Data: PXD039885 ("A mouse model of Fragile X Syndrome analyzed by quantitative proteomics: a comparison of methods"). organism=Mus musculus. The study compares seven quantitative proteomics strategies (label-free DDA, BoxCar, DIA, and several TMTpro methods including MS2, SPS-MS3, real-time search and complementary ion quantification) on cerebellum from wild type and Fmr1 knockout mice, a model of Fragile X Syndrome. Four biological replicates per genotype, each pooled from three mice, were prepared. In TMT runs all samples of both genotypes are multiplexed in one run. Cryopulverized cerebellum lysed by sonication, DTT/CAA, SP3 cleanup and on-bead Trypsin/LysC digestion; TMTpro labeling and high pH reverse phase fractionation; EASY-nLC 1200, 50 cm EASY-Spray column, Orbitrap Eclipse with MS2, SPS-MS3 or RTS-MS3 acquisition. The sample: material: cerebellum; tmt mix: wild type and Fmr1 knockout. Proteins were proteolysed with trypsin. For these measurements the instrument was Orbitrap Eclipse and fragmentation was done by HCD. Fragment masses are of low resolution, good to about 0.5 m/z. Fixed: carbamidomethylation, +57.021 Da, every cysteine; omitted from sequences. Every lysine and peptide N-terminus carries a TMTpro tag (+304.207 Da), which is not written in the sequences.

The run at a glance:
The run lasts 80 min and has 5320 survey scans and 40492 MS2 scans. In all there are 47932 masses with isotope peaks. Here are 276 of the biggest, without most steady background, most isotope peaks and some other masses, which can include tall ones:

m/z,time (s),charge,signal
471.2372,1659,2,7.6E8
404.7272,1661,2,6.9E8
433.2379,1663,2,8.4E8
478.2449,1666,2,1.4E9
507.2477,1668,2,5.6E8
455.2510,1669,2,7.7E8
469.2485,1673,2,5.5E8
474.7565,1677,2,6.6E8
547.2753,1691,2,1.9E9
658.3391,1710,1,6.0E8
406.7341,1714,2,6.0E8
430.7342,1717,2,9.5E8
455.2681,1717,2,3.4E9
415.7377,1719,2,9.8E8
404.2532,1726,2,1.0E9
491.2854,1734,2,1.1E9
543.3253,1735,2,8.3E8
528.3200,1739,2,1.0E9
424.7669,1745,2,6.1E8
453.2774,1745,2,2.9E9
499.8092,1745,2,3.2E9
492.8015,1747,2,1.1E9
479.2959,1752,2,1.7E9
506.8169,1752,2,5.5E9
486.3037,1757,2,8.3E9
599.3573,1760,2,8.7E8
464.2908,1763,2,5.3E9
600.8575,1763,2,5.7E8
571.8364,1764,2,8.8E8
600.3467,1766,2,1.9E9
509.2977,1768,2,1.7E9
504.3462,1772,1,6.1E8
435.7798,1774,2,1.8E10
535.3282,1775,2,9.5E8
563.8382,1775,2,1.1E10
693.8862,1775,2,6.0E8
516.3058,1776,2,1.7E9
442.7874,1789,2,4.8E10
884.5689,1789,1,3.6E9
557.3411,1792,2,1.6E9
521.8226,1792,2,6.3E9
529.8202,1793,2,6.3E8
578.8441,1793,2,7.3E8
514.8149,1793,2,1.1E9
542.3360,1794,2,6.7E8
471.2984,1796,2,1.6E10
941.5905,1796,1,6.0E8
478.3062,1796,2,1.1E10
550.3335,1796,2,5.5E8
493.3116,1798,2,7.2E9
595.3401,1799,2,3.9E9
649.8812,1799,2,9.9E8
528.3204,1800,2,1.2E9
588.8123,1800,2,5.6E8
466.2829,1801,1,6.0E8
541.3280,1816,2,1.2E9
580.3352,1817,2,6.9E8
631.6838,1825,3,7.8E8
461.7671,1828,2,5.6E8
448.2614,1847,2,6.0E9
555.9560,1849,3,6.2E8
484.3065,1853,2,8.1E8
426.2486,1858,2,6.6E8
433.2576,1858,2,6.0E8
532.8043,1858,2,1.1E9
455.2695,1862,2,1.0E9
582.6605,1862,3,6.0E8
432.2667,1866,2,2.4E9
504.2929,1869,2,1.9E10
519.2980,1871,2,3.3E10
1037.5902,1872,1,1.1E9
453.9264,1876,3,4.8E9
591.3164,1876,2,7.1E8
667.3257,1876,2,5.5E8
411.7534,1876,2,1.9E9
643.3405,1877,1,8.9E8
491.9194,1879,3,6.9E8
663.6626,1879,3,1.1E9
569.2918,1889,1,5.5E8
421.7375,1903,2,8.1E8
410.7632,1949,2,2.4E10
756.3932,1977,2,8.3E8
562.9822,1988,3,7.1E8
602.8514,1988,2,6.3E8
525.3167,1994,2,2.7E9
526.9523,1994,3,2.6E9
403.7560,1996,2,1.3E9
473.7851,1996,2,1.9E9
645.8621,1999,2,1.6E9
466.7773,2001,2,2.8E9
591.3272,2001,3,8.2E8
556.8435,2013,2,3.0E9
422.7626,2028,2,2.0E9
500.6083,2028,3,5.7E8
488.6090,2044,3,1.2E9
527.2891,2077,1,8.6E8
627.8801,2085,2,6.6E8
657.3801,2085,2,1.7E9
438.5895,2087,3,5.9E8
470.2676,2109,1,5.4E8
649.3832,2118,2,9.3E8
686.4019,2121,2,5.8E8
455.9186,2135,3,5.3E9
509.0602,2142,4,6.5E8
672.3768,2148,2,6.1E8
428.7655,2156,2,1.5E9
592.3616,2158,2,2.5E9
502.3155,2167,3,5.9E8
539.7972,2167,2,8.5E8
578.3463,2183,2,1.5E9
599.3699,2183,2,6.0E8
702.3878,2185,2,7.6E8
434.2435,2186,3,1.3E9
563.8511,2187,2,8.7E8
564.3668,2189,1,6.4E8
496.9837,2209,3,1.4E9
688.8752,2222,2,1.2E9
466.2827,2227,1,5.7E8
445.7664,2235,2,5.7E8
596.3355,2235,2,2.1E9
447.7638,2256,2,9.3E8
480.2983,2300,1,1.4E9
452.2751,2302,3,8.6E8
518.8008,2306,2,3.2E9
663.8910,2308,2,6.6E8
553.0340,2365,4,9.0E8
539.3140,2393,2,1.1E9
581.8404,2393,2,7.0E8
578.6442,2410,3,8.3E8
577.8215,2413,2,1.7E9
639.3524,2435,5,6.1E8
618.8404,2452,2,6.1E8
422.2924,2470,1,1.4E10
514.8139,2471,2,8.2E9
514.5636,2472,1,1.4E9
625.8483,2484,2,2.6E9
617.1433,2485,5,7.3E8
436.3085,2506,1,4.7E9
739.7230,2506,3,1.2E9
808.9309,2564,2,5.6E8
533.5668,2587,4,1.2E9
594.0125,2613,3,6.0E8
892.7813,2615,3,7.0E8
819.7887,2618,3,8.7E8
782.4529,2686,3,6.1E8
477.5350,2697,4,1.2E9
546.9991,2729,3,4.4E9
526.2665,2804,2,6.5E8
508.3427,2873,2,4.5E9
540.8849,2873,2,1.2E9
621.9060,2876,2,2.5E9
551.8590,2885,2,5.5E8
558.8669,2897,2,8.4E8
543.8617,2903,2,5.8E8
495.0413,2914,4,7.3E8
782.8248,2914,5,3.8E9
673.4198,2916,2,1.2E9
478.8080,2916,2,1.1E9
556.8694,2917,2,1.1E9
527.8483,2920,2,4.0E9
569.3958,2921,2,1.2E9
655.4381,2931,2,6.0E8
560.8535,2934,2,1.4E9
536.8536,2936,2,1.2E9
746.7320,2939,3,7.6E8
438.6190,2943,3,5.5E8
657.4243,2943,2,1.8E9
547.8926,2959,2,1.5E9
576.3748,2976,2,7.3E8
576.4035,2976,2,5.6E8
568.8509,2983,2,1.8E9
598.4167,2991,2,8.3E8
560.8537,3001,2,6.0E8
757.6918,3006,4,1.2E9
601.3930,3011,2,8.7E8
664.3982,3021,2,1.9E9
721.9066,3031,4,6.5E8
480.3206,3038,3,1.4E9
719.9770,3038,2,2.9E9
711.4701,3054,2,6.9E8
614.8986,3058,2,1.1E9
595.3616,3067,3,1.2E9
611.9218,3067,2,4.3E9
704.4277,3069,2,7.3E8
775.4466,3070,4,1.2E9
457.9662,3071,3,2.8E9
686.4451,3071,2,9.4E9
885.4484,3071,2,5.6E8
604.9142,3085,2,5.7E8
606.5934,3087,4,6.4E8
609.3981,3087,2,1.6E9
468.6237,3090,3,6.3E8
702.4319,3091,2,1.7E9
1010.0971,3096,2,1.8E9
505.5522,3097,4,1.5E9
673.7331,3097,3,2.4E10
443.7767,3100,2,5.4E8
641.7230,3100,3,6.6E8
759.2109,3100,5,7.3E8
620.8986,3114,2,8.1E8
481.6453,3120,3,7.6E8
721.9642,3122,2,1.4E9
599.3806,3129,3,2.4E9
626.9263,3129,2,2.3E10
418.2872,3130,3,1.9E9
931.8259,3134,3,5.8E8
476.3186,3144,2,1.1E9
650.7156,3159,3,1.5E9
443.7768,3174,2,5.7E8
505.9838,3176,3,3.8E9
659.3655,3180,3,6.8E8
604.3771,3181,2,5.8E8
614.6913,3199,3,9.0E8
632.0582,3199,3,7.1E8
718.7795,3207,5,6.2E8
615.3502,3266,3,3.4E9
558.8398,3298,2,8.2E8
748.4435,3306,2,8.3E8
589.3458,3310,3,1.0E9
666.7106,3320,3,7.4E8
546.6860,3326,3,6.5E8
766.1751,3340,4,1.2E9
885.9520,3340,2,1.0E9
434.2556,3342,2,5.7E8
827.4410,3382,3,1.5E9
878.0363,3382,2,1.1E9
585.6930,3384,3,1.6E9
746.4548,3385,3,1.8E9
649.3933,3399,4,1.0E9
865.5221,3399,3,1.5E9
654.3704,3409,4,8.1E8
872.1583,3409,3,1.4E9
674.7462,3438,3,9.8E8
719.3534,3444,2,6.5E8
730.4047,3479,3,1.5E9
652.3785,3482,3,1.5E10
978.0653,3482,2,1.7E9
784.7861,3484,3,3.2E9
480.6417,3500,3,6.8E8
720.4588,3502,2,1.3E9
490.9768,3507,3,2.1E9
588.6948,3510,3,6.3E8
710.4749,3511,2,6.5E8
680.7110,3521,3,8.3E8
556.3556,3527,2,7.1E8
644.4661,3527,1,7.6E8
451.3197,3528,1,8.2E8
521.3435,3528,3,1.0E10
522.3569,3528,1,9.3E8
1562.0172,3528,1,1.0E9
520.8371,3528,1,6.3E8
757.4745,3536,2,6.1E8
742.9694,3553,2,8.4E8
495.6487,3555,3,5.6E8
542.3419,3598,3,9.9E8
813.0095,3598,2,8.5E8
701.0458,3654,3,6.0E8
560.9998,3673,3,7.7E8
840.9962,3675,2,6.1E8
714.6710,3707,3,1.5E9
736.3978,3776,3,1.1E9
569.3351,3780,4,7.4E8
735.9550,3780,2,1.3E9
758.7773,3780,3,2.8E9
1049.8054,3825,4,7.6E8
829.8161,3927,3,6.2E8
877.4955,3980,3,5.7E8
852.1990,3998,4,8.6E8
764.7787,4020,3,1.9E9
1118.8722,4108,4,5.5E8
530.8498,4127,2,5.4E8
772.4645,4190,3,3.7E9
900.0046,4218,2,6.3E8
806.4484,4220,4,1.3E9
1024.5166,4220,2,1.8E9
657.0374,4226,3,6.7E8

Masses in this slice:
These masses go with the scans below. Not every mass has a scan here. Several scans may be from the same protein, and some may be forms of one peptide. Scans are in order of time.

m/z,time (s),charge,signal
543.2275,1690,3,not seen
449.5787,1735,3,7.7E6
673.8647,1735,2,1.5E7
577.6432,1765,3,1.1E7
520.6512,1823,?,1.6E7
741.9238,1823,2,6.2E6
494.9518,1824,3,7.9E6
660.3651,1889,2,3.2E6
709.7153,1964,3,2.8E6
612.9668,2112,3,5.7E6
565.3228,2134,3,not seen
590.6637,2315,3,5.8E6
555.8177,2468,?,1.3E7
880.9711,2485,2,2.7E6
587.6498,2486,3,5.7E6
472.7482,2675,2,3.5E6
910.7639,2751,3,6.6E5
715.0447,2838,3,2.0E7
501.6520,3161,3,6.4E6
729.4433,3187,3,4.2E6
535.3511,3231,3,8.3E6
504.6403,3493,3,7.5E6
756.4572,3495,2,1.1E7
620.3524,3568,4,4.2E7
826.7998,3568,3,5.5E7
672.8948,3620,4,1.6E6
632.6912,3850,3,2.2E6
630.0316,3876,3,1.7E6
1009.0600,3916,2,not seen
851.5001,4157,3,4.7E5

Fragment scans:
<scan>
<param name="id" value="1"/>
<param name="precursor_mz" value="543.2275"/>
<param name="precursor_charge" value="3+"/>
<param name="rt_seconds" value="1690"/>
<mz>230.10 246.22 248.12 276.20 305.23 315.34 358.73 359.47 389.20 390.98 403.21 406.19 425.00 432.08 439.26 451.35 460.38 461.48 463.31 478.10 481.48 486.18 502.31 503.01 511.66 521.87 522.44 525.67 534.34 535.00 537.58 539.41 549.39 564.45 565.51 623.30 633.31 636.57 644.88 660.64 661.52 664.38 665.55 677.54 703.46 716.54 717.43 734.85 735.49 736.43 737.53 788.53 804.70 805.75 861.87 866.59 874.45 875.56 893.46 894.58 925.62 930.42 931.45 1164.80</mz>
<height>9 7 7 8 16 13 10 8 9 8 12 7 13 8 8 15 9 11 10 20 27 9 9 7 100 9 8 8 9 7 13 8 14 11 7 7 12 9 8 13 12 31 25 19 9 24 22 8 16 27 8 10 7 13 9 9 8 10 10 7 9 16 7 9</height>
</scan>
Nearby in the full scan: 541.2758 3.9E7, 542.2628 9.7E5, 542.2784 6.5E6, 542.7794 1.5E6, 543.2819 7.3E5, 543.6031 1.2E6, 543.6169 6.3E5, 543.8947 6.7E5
Labelled peaks: none
Rank 1: no reliable match

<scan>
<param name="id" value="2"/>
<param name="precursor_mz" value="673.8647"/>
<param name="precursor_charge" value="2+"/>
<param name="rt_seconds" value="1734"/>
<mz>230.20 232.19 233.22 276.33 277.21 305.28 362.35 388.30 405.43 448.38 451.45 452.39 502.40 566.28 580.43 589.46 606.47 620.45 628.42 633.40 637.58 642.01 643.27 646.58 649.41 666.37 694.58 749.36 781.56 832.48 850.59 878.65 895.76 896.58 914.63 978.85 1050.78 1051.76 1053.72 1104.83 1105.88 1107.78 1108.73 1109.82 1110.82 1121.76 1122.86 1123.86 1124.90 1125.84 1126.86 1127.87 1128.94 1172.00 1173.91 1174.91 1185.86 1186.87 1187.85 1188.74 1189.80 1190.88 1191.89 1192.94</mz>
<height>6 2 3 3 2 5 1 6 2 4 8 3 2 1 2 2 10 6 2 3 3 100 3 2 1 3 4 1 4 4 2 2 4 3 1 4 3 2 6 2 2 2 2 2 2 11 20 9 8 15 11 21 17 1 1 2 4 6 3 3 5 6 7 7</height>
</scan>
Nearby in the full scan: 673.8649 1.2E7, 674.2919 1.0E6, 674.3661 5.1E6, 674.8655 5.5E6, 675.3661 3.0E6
Labelled peaks: 451.45 = y1, 620.45 = y3-NH3, 895.76 = y6, 694.58 = y4, 448.38 = y6^2+, 781.56 = y5, 637.58 = y3, 580.43 = y2
Rank 1: M(+15.99)NSGGEK
Estimated probability: 90%
Protein: Rap guanine nucleotide exchange factor 4 (Rapgef4, Q9EQZ6)

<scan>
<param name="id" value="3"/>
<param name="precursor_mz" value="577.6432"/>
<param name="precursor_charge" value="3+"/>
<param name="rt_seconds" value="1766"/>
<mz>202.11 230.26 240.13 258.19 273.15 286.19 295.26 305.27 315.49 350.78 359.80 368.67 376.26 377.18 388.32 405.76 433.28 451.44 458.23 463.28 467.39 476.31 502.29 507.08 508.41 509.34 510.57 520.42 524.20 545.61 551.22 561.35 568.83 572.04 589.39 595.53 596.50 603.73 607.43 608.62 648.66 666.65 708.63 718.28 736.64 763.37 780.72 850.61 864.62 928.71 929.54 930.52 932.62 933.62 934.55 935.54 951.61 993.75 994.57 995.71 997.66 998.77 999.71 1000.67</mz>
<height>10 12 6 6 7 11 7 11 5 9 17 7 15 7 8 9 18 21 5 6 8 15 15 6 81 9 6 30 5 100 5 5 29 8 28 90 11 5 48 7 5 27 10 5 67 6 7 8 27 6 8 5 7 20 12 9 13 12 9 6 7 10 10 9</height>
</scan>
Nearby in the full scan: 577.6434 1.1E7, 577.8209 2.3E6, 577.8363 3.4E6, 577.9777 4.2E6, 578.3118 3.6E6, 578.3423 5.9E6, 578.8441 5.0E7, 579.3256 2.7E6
Labelled peaks: 595.53 = y3, 508.41 = y2, 736.64 = b5, 607.43 = b4, 520.42 = b3, 568.83 = b9^2+, 589.39 = b4-H2O, 864.62 = b6, 666.65 = y4, 451.44 = y1, 933.62 = b7-H2O, 476.31 = b7^2+, 376.26 = b1, 951.61 = b7, 934.55 = b7-H2O 13C, 596.50 = y3 13C, 509.34 = y2 13C, 850.61 = y6-NH3, 467.39 = b7-H2O^2+, 780.72 = y5, 608.62 = b4 13C
Rank 1: AGSSEQSNASGK
Estimated probability: 99%
Protein: Ribosome quality control complex subunit TCF25 (Tcf25, Q8R3L2)

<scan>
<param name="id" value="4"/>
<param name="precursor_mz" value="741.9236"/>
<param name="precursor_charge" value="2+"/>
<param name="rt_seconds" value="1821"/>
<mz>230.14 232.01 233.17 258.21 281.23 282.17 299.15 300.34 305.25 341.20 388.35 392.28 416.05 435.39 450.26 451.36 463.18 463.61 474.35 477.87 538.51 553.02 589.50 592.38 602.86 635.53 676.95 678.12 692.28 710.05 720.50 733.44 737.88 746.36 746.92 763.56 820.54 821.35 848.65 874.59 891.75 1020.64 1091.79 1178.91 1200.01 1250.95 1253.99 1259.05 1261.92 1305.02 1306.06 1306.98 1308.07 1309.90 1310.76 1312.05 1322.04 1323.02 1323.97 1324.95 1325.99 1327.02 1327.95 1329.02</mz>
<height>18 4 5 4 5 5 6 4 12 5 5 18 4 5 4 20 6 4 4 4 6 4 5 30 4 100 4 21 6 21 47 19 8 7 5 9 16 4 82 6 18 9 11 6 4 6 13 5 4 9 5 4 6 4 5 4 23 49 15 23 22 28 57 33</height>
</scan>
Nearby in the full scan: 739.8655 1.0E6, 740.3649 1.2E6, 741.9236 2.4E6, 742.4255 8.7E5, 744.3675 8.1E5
Labelled peaks: 635.53 = y3, 848.65 = b5, 720.50 = b4, 592.38 = b3, 451.36 = y1, 392.28 = b1, 891.75 = y5, 820.54 = a5, 1091.79 = y7, 1020.64 = y6, 763.56 = y4, 538.51 = y2, 874.59 = y5-NH3, 435.39 = a2
Rank 1: SAEQQPSK
Estimated probability: 99%
Protein: MKIAA3013 protein (Scaf11, Q6ZPE9)

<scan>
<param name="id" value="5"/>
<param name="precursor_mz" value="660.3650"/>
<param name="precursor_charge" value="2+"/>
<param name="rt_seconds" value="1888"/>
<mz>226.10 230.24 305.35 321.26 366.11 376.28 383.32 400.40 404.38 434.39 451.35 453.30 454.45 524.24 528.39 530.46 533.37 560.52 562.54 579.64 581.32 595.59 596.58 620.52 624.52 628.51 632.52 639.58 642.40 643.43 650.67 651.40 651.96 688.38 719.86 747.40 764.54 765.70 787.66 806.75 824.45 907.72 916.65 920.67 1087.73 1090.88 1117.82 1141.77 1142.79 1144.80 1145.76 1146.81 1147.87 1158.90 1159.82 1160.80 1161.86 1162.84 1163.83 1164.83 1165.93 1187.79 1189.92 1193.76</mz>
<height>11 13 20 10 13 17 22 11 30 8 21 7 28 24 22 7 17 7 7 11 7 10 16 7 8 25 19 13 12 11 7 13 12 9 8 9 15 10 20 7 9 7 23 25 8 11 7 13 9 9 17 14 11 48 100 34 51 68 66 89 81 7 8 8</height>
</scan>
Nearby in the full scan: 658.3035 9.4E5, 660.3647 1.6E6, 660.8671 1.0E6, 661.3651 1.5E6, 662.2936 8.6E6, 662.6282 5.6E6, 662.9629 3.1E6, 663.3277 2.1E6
Labelled peaks: 404.38 = b1, 920.67 = b6, 916.65 = y8, 383.32 = y3-NH3, 787.66 = y7, 632.52 = b3, 1145.76 = b8, 533.37 = b2, 1146.81 = b8 13C, 651.40 = parent-H2O^2+, 400.40 = y3, 688.38 = y6, 1117.82 = a8, 806.75 = b5
Rank 1: VEVSSNPQR
Estimated probability: 90%
Protein: Cullin-7 (Cul7, Q8VE73)

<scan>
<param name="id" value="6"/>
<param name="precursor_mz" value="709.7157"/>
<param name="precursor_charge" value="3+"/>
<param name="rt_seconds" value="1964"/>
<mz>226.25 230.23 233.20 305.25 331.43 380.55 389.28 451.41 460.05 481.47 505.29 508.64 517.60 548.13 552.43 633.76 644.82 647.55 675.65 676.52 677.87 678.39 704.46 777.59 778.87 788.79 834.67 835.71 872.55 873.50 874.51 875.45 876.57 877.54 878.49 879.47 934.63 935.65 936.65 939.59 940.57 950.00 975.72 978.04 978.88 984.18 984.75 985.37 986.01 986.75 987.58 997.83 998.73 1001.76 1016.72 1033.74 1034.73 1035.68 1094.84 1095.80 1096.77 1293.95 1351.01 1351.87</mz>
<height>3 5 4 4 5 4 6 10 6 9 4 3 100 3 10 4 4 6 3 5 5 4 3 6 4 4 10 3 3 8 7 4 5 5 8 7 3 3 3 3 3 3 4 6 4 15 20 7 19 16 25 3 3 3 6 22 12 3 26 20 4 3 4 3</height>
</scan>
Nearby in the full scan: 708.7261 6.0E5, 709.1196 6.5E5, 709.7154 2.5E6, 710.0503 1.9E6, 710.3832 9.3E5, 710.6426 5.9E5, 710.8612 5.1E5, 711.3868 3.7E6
Labelled peaks: 517.60 = b6^2+, 1094.84 = y7, 1033.74 = b6, 1095.80 = y7 13C, 1034.73 = b6 13C, 834.67 = y5, 451.41 = y1, 552.43 = y2, 460.05 = b5^2+, 777.59 = y4, 647.55 = b8^2+, 876.57 = y12^2+, 331.43 = b3^2+, 505.29 = b2, 548.13 = y7^2+, 1293.95 = b8, 997.83 = y6, 835.71 = y5 13C
Rank 1: AERQEDPYGPQTK
Estimated probability: 99%
Protein: NF-kappa-B-repressing factor (Nkrf, Q8BY02)

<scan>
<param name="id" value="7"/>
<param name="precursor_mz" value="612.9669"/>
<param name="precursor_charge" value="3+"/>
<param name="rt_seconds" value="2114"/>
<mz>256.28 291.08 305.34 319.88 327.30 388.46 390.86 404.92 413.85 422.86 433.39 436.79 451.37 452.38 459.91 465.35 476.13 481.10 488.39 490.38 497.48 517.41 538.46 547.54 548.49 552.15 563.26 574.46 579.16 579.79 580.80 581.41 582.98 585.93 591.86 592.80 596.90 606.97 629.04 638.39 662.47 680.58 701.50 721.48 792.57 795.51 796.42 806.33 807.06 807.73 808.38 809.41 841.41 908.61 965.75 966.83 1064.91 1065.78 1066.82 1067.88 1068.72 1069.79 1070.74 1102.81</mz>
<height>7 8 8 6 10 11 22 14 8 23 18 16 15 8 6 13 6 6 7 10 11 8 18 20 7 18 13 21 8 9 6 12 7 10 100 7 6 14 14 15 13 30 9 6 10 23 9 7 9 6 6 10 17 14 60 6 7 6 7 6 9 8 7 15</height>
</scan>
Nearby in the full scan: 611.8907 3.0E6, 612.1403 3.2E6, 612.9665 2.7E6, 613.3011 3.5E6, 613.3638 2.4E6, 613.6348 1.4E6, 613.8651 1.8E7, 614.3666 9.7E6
Labelled peaks: 965.75 = y8, 680.58 = y5, 795.51 = y6, 552.15 = y9^2+, 436.79 = b5^2+, 1102.81 = y9, 638.39 = b3, 629.04 = y11^2+ or b9^2+, 908.61 = y7, 465.35 = b6^2+, 662.47 = y5-H2O, 581.41 = y4 or b2, 796.42 = y6 13C, 701.50 = b10-H2O^2+, 966.83 = y8 13C
Rank 1: M(+15.99)EGPHGLDVYNER
Estimated probability: 99%
Protein: Microtubule-associated tumor suppressor candidate 2 homolog (Mtus2, Q3UHD3)

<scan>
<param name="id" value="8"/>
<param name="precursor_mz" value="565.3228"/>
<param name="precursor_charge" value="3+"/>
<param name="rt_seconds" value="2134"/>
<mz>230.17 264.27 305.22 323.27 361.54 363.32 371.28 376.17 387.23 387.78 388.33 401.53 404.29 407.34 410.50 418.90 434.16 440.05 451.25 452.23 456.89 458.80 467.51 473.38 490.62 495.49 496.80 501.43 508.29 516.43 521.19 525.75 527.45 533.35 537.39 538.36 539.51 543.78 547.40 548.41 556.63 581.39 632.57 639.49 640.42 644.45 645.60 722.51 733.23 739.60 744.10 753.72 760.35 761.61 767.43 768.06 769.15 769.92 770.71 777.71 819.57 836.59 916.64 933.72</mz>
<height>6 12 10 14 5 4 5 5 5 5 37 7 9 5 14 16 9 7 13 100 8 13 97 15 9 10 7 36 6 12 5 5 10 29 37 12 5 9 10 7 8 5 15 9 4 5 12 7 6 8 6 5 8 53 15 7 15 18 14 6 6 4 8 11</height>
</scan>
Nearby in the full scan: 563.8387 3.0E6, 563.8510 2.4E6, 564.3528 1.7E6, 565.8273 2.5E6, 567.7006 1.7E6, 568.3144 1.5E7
Labelled peaks: 467.51 = y8^2+, 761.61 = b4, 388.33 = y10^3+, 533.35 = b2, 418.90 = y7^2+, 632.57 = b3, 264.27 = y4^2+, 933.72 = y8, 527.45 = y4, 404.29 = b1, 739.60 = y6, 581.39 = y10^2+, 371.28 = y3, 836.59 = y7
Rank 1: VEVEPPPDRPVR
Estimated probability: 99%
Protein: Bromodomain-containing protein 9 (Brd9, Q3UQU0)

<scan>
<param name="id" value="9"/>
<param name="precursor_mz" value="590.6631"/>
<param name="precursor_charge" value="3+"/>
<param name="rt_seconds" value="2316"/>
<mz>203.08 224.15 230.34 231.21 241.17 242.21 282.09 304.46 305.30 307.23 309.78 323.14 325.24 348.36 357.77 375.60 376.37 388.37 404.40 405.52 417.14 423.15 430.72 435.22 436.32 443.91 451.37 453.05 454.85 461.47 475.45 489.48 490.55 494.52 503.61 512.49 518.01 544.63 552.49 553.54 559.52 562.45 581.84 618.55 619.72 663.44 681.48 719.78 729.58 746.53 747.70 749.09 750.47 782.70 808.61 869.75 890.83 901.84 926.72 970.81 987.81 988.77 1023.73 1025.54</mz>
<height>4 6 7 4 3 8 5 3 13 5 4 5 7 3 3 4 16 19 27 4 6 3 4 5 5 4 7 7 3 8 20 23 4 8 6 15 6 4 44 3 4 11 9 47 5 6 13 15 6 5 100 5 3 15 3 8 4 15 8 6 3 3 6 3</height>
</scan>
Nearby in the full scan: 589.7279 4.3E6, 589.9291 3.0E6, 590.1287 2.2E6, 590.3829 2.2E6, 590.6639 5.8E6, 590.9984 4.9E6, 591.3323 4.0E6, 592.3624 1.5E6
Labelled peaks: 747.70 = b4, 618.55 = b3, 552.49 = y2, 489.48 = b2, 376.37 = b1, 782.70 = y4, 901.84 = b6, 512.49 = y7^2+, 681.48 = y3, 926.72 = y6, 869.75 = y5, 461.47 = a2, 1023.73 = y7, 729.58 = b4-H2O, 619.72 = b3 13C, 490.55 = b2 13C, 348.36 = a1, 553.54 = y2 13C
Rank 1: ALEEPGSTEKT
Estimated probability: 99%
Protein: MKIAA3013 protein (Scaf11, Q6ZPE9)

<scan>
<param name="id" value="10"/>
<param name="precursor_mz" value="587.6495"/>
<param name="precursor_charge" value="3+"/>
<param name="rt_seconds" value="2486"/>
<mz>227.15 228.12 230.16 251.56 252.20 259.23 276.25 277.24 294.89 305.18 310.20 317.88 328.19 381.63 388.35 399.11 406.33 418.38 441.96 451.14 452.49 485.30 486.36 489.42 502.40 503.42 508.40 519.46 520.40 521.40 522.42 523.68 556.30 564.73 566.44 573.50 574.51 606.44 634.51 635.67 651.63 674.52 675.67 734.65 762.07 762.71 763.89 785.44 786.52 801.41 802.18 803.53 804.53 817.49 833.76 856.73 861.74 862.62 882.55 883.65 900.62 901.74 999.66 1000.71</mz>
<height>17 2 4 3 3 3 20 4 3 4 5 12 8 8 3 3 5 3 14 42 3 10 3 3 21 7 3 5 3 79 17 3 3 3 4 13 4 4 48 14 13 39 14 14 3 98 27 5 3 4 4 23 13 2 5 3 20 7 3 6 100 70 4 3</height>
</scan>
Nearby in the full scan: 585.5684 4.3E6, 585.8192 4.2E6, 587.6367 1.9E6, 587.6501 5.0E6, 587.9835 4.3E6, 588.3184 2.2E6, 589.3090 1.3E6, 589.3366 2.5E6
Labelled peaks: 900.62 = y8, 762.71 = b4, 521.40 = b2, 901.74 = y8 13C, 634.51 = b3, 451.14 = y8^2+, 674.52 = y6, 763.89 = b4 13C, 803.53 = y7, 502.40 = y4, 276.25 = y2, 861.74 = b5, 522.42 = b2 13C, 441.96 = y8-H2O^2+, 675.67 = y6 13C, 635.67 = b3 13C, 734.65 = b11-H2O^2+ or a4, 804.53 = y7 13C, 573.50 = y5, 317.88 = b3^2+, 485.30 = y4-NH3, 862.62 = b5 13C, 406.33 = b1, 999.66 = y9, 574.51 = y5 13C, 606.44 = a3, 1000.71 = y9 13C, 388.35 = y3-NH3, 882.55 = y8-H2O, 486.36 = y4-NH3 13C
Rank 1: TDLQVPETAPETR
Estimated probability: 99%
Protein: Telomere-associated protein RIF1 (Rif1, Q6PR54)

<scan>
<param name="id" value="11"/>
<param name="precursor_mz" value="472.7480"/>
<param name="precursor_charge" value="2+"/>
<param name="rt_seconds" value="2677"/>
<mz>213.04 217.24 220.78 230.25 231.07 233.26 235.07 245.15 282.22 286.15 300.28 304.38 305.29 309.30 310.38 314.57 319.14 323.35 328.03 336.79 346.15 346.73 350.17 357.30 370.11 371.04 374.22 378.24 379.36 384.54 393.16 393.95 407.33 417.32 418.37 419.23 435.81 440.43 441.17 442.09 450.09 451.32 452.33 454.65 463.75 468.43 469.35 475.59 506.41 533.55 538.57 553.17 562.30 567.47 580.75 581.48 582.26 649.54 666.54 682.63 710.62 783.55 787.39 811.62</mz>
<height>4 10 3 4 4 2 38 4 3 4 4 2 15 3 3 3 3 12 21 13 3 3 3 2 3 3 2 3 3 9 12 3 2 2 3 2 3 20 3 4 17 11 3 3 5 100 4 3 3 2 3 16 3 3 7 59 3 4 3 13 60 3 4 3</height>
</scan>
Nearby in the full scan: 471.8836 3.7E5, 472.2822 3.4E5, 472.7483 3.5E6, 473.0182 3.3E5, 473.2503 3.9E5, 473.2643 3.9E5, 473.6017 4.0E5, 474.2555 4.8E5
Labelled peaks: none
Rank 1: unassigned

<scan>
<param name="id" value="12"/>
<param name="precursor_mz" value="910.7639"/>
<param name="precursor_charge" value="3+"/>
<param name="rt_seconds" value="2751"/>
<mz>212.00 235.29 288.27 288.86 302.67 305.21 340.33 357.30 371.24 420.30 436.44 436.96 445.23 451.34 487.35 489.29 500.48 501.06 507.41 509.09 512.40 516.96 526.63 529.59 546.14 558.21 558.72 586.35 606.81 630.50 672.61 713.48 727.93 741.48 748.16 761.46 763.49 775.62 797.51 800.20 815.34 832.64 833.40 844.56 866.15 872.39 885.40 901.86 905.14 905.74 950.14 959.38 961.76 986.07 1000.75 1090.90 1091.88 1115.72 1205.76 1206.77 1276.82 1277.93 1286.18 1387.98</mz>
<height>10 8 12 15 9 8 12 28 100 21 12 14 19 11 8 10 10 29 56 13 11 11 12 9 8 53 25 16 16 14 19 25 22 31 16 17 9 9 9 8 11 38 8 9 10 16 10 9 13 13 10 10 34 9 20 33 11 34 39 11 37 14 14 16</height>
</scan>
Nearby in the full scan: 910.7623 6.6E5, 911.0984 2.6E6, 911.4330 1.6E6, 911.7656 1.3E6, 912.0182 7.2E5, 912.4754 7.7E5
Labelled peaks: 371.24 = b4^2+, 507.41 = b2, 558.21 = b7^2+, 1205.76 = y10, 832.64 = y7, 1276.82 = y11, 961.76 = y8, 1115.72 = b7, 1090.90 = y9, 741.48 = b4, 501.06 = b6^2+, 727.93 = b10^2+, 420.30 = b1, 1000.75 = b6, 761.46 = y6, 872.39 = b5, 630.50 = y5, 436.96 = b5^2+, 1277.93 = y11 13C, 905.14 = parent-H2O^3+, 288.27 = y2, 1206.77 = y10 13C, 512.40 = y4-NH3, 1091.88 = y9 13C, 950.14 = b14^2+, 866.15 = y15^2+, 529.59 = y4, 844.56 = a5, 763.49 = b11^2+, 546.14 = y9^2+
Rank 1: DSPHMQDPNQADEEAMTQIIR
Estimated probability: 99%
Protein: Nuclear transcription factor Y subunit alpha (Nfya, P23708)

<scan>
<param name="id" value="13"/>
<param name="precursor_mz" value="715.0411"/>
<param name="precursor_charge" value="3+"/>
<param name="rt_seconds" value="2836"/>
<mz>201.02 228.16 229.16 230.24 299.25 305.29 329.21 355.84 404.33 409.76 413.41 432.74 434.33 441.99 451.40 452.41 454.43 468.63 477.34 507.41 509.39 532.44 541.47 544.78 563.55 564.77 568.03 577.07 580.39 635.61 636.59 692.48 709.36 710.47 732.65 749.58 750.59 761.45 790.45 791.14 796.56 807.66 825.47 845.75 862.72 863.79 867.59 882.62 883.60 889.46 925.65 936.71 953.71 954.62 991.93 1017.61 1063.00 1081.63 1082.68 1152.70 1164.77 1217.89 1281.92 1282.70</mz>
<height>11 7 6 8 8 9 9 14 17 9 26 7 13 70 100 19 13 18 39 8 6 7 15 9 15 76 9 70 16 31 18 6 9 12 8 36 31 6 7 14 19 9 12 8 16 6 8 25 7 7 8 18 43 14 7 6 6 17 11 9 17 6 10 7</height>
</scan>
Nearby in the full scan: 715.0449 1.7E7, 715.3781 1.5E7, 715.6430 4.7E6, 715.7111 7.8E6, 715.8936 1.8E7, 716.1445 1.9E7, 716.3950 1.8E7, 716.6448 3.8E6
Labelled peaks: 451.40 = y1, 564.77 = y2, 577.07 = b8^2+, 441.99 = b5^2+, 953.71 = b6, 477.34 = b6^2+, 749.58 = y4, 635.61 = y3, 413.41 = b4^2+, 882.62 = b5, 452.41 = y1 13C, 1081.63 = b7, 862.72 = y5, 563.55 = b2, 541.47 = b7^2+, 954.62 = b6 13C, 434.33 = b1, 710.47 = b3, 825.47 = b4, 1082.68 = b7 13C, 709.36 = parent-H2O^3+, 568.03 = b8-H2O^2+, 1152.70 = b8, 925.65 = a6, 845.75 = y5-NH3, 732.65 = y4-NH3, 883.60 = b5 13C, 790.45 = b12^2+, 991.93 = y6, 1063.00 = y7, 863.79 = y5 13C, 692.48 = b3-H2O
Rank 1: EEM(+15.99)DGAQAELNALK
Estimated probability: 99%
Protein: Tumor susceptibility gene 101 protein (Tsg101, Q61187)

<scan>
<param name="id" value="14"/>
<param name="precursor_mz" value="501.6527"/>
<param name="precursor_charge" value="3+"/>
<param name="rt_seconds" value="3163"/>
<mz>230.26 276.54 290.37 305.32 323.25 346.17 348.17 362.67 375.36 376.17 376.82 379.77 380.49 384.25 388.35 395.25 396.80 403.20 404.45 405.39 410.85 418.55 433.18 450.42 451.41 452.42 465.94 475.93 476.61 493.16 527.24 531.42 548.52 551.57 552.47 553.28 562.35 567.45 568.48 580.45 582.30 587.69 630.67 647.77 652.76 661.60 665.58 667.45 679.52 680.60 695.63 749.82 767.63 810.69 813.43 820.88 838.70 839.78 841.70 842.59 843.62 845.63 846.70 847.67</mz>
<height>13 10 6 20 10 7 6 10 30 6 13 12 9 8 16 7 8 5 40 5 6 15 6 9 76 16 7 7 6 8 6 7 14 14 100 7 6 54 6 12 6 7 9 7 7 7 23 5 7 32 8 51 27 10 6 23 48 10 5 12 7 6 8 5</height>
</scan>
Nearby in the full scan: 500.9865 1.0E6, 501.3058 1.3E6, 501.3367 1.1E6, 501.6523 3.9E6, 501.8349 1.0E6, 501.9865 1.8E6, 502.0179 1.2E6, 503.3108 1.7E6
Labelled peaks: 552.47 = y2, 451.41 = y1, 567.45 = b2, 838.70 = b5, 404.45 = b1, 680.60 = b3, 375.36 = b4-H2O^2+, 767.63 = b4, 665.58 = y3, 452.42 = y1 13C, 839.78 = b5 13C, 384.25 = b4^2+, 553.28 = y2 13C, 568.48 = b2 13C, 476.61 = b6^2+, 405.39 = b1 13C
Rank 1: VYLSAITK
Estimated probability: 99%
Protein: WASH complex subunit 5 (Washc5, Q8C2E7)

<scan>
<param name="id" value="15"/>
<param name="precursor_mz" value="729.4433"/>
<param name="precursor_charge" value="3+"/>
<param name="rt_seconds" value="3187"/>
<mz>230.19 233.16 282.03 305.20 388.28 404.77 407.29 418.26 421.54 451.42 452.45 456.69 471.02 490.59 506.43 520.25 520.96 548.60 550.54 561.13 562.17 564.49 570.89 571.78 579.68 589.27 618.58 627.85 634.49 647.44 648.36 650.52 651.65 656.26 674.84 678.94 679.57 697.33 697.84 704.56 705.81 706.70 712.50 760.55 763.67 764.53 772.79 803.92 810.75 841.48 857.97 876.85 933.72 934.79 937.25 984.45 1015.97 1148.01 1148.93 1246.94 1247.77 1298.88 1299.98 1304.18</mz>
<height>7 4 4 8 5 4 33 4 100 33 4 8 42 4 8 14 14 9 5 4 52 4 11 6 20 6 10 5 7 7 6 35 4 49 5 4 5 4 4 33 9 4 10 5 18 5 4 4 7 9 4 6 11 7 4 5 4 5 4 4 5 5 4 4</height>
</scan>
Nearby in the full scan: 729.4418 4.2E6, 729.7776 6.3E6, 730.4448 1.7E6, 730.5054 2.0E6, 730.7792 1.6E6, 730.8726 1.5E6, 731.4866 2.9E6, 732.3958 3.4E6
Labelled peaks: 421.54 = b5^2+, 562.17 = b8-H2O^2+, 656.26 = b10^2+, 471.02 = b6^2+, 650.52 = y3, 704.56 = b4, 451.42 = y1, 579.68 = y2, 763.67 = y4, 520.25 = b7^2+, 570.89 = b8^2+, 933.72 = y6, 712.50 = b11^2+, 618.58 = b9-H2O^2+, 841.48 = b5, 934.79 = y6 13C, 647.44 = b3, 1148.01 = y8, 764.53 = y4 13C, 452.45 = y1 13C, 651.65 = y3 13C, 1148.93 = y8 13C, 1246.94 = y9, 418.26 = b1
Rank 1: LNDGHVVTLGLLAQK
Estimated probability: 99%
Protein: Ras-specific guanine nucleotide-releasing factor 1 (Rasgrf1, P27671)

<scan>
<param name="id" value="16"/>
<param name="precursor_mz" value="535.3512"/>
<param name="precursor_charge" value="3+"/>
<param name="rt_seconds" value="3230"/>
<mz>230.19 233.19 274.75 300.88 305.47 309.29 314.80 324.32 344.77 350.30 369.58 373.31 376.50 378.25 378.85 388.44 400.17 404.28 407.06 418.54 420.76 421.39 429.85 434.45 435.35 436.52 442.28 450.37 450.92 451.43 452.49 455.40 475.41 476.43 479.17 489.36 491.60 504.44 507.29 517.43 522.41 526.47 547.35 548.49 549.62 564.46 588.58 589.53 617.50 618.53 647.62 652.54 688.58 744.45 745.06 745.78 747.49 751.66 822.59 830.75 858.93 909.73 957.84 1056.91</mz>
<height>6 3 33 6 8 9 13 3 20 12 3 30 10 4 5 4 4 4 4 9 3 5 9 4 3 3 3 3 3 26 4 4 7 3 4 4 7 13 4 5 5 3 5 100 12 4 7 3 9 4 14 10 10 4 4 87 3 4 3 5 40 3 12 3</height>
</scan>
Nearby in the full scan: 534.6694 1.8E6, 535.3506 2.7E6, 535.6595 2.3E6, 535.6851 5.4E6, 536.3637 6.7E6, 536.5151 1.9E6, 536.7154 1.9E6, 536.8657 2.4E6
Labelled peaks: 548.49 = y2, 745.78 = b5, 274.75 = y2^2+, 373.31 = b5^2+, 451.43 = y1, 344.77 = b4^2+, 647.62 = y3, 504.44 = b2, 549.62 = y2 13C, 957.84 = b7, 376.50 = b1, 688.58 = b4, 309.29 = b3^2+, 429.85 = b6^2+, 617.50 = b3, 452.49 = y1 13C, 618.53 = b3 13C, 434.45 = y1-NH3, 1056.91 = b8
Rank 1: AQLAGLVVPK
Estimated probability: 99%
Protein: Splicing factor YJU2 (Yju2, Q9D6J3)

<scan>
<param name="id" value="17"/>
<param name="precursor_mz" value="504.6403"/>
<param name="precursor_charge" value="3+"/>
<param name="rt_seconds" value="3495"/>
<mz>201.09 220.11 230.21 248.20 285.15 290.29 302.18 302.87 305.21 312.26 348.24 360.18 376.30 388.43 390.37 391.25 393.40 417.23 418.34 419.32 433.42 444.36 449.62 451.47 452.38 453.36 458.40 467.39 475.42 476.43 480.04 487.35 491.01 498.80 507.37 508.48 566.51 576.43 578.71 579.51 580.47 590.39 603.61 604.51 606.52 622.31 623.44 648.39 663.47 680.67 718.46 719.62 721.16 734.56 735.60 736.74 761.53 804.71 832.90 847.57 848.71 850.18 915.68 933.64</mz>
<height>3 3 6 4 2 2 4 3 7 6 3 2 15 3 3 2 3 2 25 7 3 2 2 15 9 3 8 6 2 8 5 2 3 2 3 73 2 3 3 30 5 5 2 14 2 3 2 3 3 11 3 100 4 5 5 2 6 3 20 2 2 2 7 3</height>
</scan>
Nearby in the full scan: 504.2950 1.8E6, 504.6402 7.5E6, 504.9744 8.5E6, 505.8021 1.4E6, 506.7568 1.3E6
Labelled peaks: 719.62 = b3, 508.48 = y2, 579.51 = y3, 418.34 = b1, 832.90 = b4, 451.47 = y1, 604.51 = b2, 680.67 = y4, 458.40 = b5-H2O^2+, 419.32 = b1 13C, 580.47 = y3 13C, 390.37 = a1, 576.43 = a2, 933.64 = b5
Rank 1: LWDLTAGK
Estimated probability: 99%
Protein: Katanin p80 WD40 repeat-containing subunit B1 (Katnb1, Q8BG40)

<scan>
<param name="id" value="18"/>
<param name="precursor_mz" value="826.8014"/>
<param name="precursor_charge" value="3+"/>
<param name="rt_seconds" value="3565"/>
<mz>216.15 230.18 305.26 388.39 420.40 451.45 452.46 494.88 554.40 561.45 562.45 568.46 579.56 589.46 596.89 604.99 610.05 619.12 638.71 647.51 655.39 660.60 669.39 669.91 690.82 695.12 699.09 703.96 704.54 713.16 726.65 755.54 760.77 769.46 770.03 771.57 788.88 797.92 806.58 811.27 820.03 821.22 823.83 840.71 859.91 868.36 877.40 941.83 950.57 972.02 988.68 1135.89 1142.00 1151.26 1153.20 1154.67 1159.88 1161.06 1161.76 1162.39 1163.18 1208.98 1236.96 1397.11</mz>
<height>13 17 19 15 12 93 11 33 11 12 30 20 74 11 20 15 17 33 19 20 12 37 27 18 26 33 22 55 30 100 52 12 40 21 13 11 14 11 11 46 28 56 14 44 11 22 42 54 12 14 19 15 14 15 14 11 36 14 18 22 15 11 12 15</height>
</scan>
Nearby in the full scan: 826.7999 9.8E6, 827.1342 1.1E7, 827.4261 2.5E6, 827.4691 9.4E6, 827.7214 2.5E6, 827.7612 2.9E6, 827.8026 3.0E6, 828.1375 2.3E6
Labelled peaks: 713.16 = b10^2+, 451.45 = y1, 579.56 = y2, 821.22 = parent-H2O^3+, 941.83 = y5 or b14-H2O^2+, 726.65 = y3, 840.71 = y4, 877.40 = b13^2+, 660.60 = b9-H2O^2+, 619.12 = b8^2+, 494.88 = b6^2+, 820.03 = b12^2+, 868.36 = b13-H2O^2+, 769.46 = b11^2+, 568.46 = b7^2+, 988.68 = b6, 610.05 = b8-H2O^2+, 1135.89 = b7, 950.57 = b14^2+, 561.45 = y2-H2O, 1236.96 = b8, 420.40 = b1, 771.57 = b4-NH3, 452.46 = y1 13C
Rank 1: DRLVAEFTTSLTNFQK
Estimated probability: 99%
Protein: Syntaxin-7 (Stx7, O70439)

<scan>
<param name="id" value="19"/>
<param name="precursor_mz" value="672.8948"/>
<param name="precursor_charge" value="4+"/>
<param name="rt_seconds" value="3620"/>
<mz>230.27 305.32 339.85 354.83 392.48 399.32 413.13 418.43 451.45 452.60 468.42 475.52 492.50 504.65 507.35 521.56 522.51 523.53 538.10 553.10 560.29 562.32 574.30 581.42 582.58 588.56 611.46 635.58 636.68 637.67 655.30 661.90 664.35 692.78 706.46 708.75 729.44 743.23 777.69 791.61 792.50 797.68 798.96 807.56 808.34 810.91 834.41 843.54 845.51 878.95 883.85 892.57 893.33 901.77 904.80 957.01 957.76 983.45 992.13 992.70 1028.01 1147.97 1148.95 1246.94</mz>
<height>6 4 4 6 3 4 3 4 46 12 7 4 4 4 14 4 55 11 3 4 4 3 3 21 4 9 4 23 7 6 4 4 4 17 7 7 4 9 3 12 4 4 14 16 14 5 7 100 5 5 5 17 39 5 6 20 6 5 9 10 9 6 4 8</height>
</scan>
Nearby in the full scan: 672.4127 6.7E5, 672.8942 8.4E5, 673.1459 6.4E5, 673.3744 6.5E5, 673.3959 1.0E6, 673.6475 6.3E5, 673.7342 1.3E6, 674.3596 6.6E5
Labelled peaks: 522.51 = y2, 451.45 = y1, 893.33 = y14^2+, 635.58 = y3, 581.42 = b2, 957.01 = b14^2+, 692.78 = b9^2+, 892.57 = b13^2+, 807.56 = b11^2+, 791.61 = b4, 452.60 = y1 13C, 523.53 = y2 13C, 1028.01 = b16^2+, 992.13 = b15^2+, 743.23 = b10^2+, 1246.94 = b8, 468.42 = b1, 636.68 = y3 13C, 904.80 = b5, 582.58 = b2 13C, 792.50 = b4 13C, 777.69 = y5
Rank 1: YIPLIQDVHTEAVQAALAK
Estimated probability: 99%
Protein: Disco-interacting protein 2 homolog A (Dip2a, Q8BWT5)

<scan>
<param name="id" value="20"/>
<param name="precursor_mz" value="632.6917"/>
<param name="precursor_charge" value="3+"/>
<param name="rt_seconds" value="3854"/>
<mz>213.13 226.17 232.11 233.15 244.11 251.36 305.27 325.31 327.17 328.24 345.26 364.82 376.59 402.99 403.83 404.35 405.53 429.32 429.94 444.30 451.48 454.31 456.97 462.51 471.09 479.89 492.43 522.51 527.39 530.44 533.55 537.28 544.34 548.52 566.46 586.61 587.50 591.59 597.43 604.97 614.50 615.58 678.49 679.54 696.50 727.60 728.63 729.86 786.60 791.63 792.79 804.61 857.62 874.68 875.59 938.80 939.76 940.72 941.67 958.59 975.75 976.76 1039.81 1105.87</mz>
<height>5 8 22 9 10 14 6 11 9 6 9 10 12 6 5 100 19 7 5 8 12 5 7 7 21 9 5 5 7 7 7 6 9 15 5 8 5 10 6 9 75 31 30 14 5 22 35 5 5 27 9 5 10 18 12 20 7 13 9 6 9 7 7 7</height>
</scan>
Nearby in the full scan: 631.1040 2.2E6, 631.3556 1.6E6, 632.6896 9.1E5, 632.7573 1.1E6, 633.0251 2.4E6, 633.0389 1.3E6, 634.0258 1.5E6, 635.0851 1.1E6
Labelled peaks: 404.35 = b1, 614.50 = b3, 728.63 = b4, 615.58 = b3 13C, 678.49 = y6, 791.63 = y7, 232.11 = y2, 938.80 = y8, 405.53 = b1 13C, 679.54 = y6 13C, 940.72 = b6-H2O, 591.59 = y5, 857.62 = b5, 792.79 = y7 13C, 345.26 = y3, 444.30 = y4, 586.61 = a3, 1039.81 = y9, 1105.87 = b7, 939.76 = y8 13C, 958.59 = b6
Rank 1: VPINETFISM(+15.99)VIGR
Estimated probability: 99%
Protein: WASH complex subunit 5 (Washc5, Q8C2E7)

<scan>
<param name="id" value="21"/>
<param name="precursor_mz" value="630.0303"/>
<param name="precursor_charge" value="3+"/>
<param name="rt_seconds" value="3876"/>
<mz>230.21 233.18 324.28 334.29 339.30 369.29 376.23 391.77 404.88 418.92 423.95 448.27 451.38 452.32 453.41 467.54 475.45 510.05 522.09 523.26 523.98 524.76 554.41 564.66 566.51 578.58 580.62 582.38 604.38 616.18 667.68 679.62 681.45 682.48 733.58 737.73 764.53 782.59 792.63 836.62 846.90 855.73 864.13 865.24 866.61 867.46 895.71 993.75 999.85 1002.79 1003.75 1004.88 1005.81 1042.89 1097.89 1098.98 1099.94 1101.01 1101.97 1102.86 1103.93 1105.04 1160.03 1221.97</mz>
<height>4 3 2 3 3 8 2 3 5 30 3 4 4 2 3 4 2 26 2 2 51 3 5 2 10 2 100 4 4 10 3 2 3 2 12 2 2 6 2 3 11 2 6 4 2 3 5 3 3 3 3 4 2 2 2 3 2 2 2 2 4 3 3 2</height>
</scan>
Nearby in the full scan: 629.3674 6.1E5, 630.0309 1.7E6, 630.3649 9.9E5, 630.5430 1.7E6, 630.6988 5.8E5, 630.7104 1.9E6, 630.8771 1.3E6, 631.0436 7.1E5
Labelled peaks: 580.62 = y2, 846.90 = b5, 782.59 = y4, 895.71 = y5, 451.38 = y1, 993.75 = b6, 423.95 = b5^2+, 667.68 = y3, 522.09 = y6^2+, 1042.89 = y6, 764.53 = y4-H2O, 452.32 = y1 13C
Rank 1: TRQVGFIDSEK
Estimated probability: 99%
Protein: 5'-3' DNA helicase ZGRF1 (Zgrf1, Q0VGT4)

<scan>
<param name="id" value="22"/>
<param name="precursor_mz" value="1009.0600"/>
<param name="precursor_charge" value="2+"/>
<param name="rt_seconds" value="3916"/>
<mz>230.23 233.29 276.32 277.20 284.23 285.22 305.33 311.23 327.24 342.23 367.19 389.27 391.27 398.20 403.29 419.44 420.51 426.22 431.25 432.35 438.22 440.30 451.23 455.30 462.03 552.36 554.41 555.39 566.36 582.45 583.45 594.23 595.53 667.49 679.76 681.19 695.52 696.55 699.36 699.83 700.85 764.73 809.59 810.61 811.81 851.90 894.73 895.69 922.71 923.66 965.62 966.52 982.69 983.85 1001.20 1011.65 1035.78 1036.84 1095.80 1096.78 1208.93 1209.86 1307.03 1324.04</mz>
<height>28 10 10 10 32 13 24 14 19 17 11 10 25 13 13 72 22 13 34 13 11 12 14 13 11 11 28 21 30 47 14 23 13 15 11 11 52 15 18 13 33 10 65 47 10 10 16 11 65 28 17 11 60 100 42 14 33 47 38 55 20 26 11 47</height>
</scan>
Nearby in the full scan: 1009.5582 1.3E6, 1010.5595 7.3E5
Labelled peaks: 419.44 = b1, 922.71 = b5, 809.59 = b4, 982.69 = y8, 695.52 = b3, 582.45 = b2, 1095.80 = y9, 1035.78 = b6, 554.41 = a2, 923.66 = b5 13C, 420.51 = b1 13C, 1208.93 = y10, 965.62 = y8-NH3, 894.73 = a5, 696.55 = b3 13C, 667.49 = a3, 583.45 = b2 13C, 552.36 = y4, 966.52 = y8-NH3 13C, 389.27 = y3, 276.32 = y2
Rank 1: NYLNILPGEFYITR
Estimated probability: 99%
Protein: FERRY endosomal RAB5 effector complex subunit 3 (Ferry3, Q91YN0)

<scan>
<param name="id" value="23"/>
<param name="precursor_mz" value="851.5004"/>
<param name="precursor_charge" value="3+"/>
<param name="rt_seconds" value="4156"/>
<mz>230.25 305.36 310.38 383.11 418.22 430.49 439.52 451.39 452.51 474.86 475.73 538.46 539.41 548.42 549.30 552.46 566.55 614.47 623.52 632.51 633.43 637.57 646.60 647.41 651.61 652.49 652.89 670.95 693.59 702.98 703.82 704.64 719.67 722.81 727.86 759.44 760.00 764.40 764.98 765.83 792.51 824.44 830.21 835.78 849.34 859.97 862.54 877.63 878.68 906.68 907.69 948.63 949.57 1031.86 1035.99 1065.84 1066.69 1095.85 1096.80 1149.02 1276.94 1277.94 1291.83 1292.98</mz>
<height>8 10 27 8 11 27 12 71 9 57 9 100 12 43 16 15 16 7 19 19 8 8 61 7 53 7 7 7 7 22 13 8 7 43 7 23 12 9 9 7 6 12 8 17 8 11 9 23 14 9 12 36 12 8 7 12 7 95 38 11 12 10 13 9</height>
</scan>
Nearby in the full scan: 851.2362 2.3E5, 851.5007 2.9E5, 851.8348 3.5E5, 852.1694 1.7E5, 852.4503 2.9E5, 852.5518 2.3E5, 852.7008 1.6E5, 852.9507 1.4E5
Labelled peaks: 538.46 = y2, 1095.85 = b8, 451.39 = y1 or a2, 646.60 = b10^2+, 651.61 = y3, 548.42 = b3-H2O or b8^2+, 722.81 = y4, 1096.80 = b8 13C, 948.63 = b7, 877.63 = b6, 759.44 = b12^2+, 702.98 = b11^2+, 835.78 = y5, 566.55 = b3, 878.68 = b6 13C, 1291.83 = b10, 439.52 = b6^2+, 824.44 = b13^2+, 949.57 = b7 13C, 539.41 = y2 13C, 859.97 = b14^2+, 1149.02 = y8, 1292.98 = b10 13C, 906.68 = y6, 764.40 = b5, 637.57 = b10-H2O^2+, 1035.99 = y7, 652.49 = y3 13C
Rank 1: SSSPTIAM(+15.99)PVLLEALALSK
Estimated probability: 99%
Protein: Anaphase-promoting complex subunit 5 (Anapc5, Q8BTZ4)

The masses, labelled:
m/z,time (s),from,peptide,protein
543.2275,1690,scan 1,unlabelled,-
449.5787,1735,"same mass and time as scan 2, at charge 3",M(+15.99)NSGGEK,Rapgef4
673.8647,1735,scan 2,M(+15.99)NSGGEK,Rapgef4
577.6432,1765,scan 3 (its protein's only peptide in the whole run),AGSSEQSNASGK,Tcf25 (rests on one peptide)
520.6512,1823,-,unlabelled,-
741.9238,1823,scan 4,SAEQQPSK,Scaf11
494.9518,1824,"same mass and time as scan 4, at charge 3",SAEQQPSK,Scaf11
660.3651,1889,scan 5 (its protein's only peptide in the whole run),VEVSSNPQR,Cul7 (rests on one peptide)
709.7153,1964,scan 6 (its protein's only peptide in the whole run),AERQEDPYGPQTK,Nkrf (rests on one peptide)
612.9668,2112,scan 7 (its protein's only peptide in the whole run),M(+15.99)EGPHGLDVYNER,Mtus2 (rests on one peptide)
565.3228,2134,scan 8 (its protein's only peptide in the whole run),VEVEPPPDRPVR,Brd9 (rests on one peptide)
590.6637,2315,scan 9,ALEEPGSTEKT,Scaf11
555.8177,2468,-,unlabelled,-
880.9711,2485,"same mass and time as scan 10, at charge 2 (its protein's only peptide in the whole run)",TDLQVPETAPETR,Rif1 (rests on one peptide)
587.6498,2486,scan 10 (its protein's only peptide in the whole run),TDLQVPETAPETR,Rif1 (rests on one peptide)
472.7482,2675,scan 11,unlabelled,-
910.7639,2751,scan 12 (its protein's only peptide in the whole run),DSPHMQDPNQADEEAMTQIIR,Nfya (rests on one peptide)
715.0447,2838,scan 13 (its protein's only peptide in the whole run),EEM(+15.99)DGAQAELNALK,Tsg101 (rests on one peptide)
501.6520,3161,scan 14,VYLSAITK,Washc5
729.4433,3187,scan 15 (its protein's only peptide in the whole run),LNDGHVVTLGLLAQK,Rasgrf1 (rests on one peptide)
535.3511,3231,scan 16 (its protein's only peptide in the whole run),AQLAGLVVPK,Yju2 (rests on one peptide)
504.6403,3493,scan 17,LWDLTAGK,Katnb1
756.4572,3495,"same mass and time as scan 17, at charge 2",LWDLTAGK,Katnb1
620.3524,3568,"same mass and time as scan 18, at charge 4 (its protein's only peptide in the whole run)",DRLVAEFTTSLTNFQK,Stx7 (rests on one peptide)
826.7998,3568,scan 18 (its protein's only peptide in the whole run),DRLVAEFTTSLTNFQK,Stx7 (rests on one peptide)
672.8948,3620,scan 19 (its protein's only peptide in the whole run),YIPLIQDVHTEAVQAALAK,Dip2a (rests on one peptide)
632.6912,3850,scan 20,VPINETFISM(+15.99)VIGR,Washc5
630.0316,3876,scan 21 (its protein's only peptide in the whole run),TRQVGFIDSEK,Zgrf1 (rests on one peptide)
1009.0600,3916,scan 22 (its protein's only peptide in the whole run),NYLNILPGEFYITR,Ferry3 (rests on one peptide)
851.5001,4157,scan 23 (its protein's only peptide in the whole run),SSSPTIAM(+15.99)PVLLEALALSK,Anapc5 (rests on one peptide)

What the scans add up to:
- Scans 4 and 9: 2 peptides of MKIAA3013 protein (Scaf11, Q6ZPE9). These scans cover residues 1161-1168 and 1451-1461 of its 1461 residues.
- Scans 14 and 20: 2 peptides of WASH complex subunit 5 (Washc5, Q8C2E7). These scans cover residues 215-228 and 929-936 of its 1159 residues.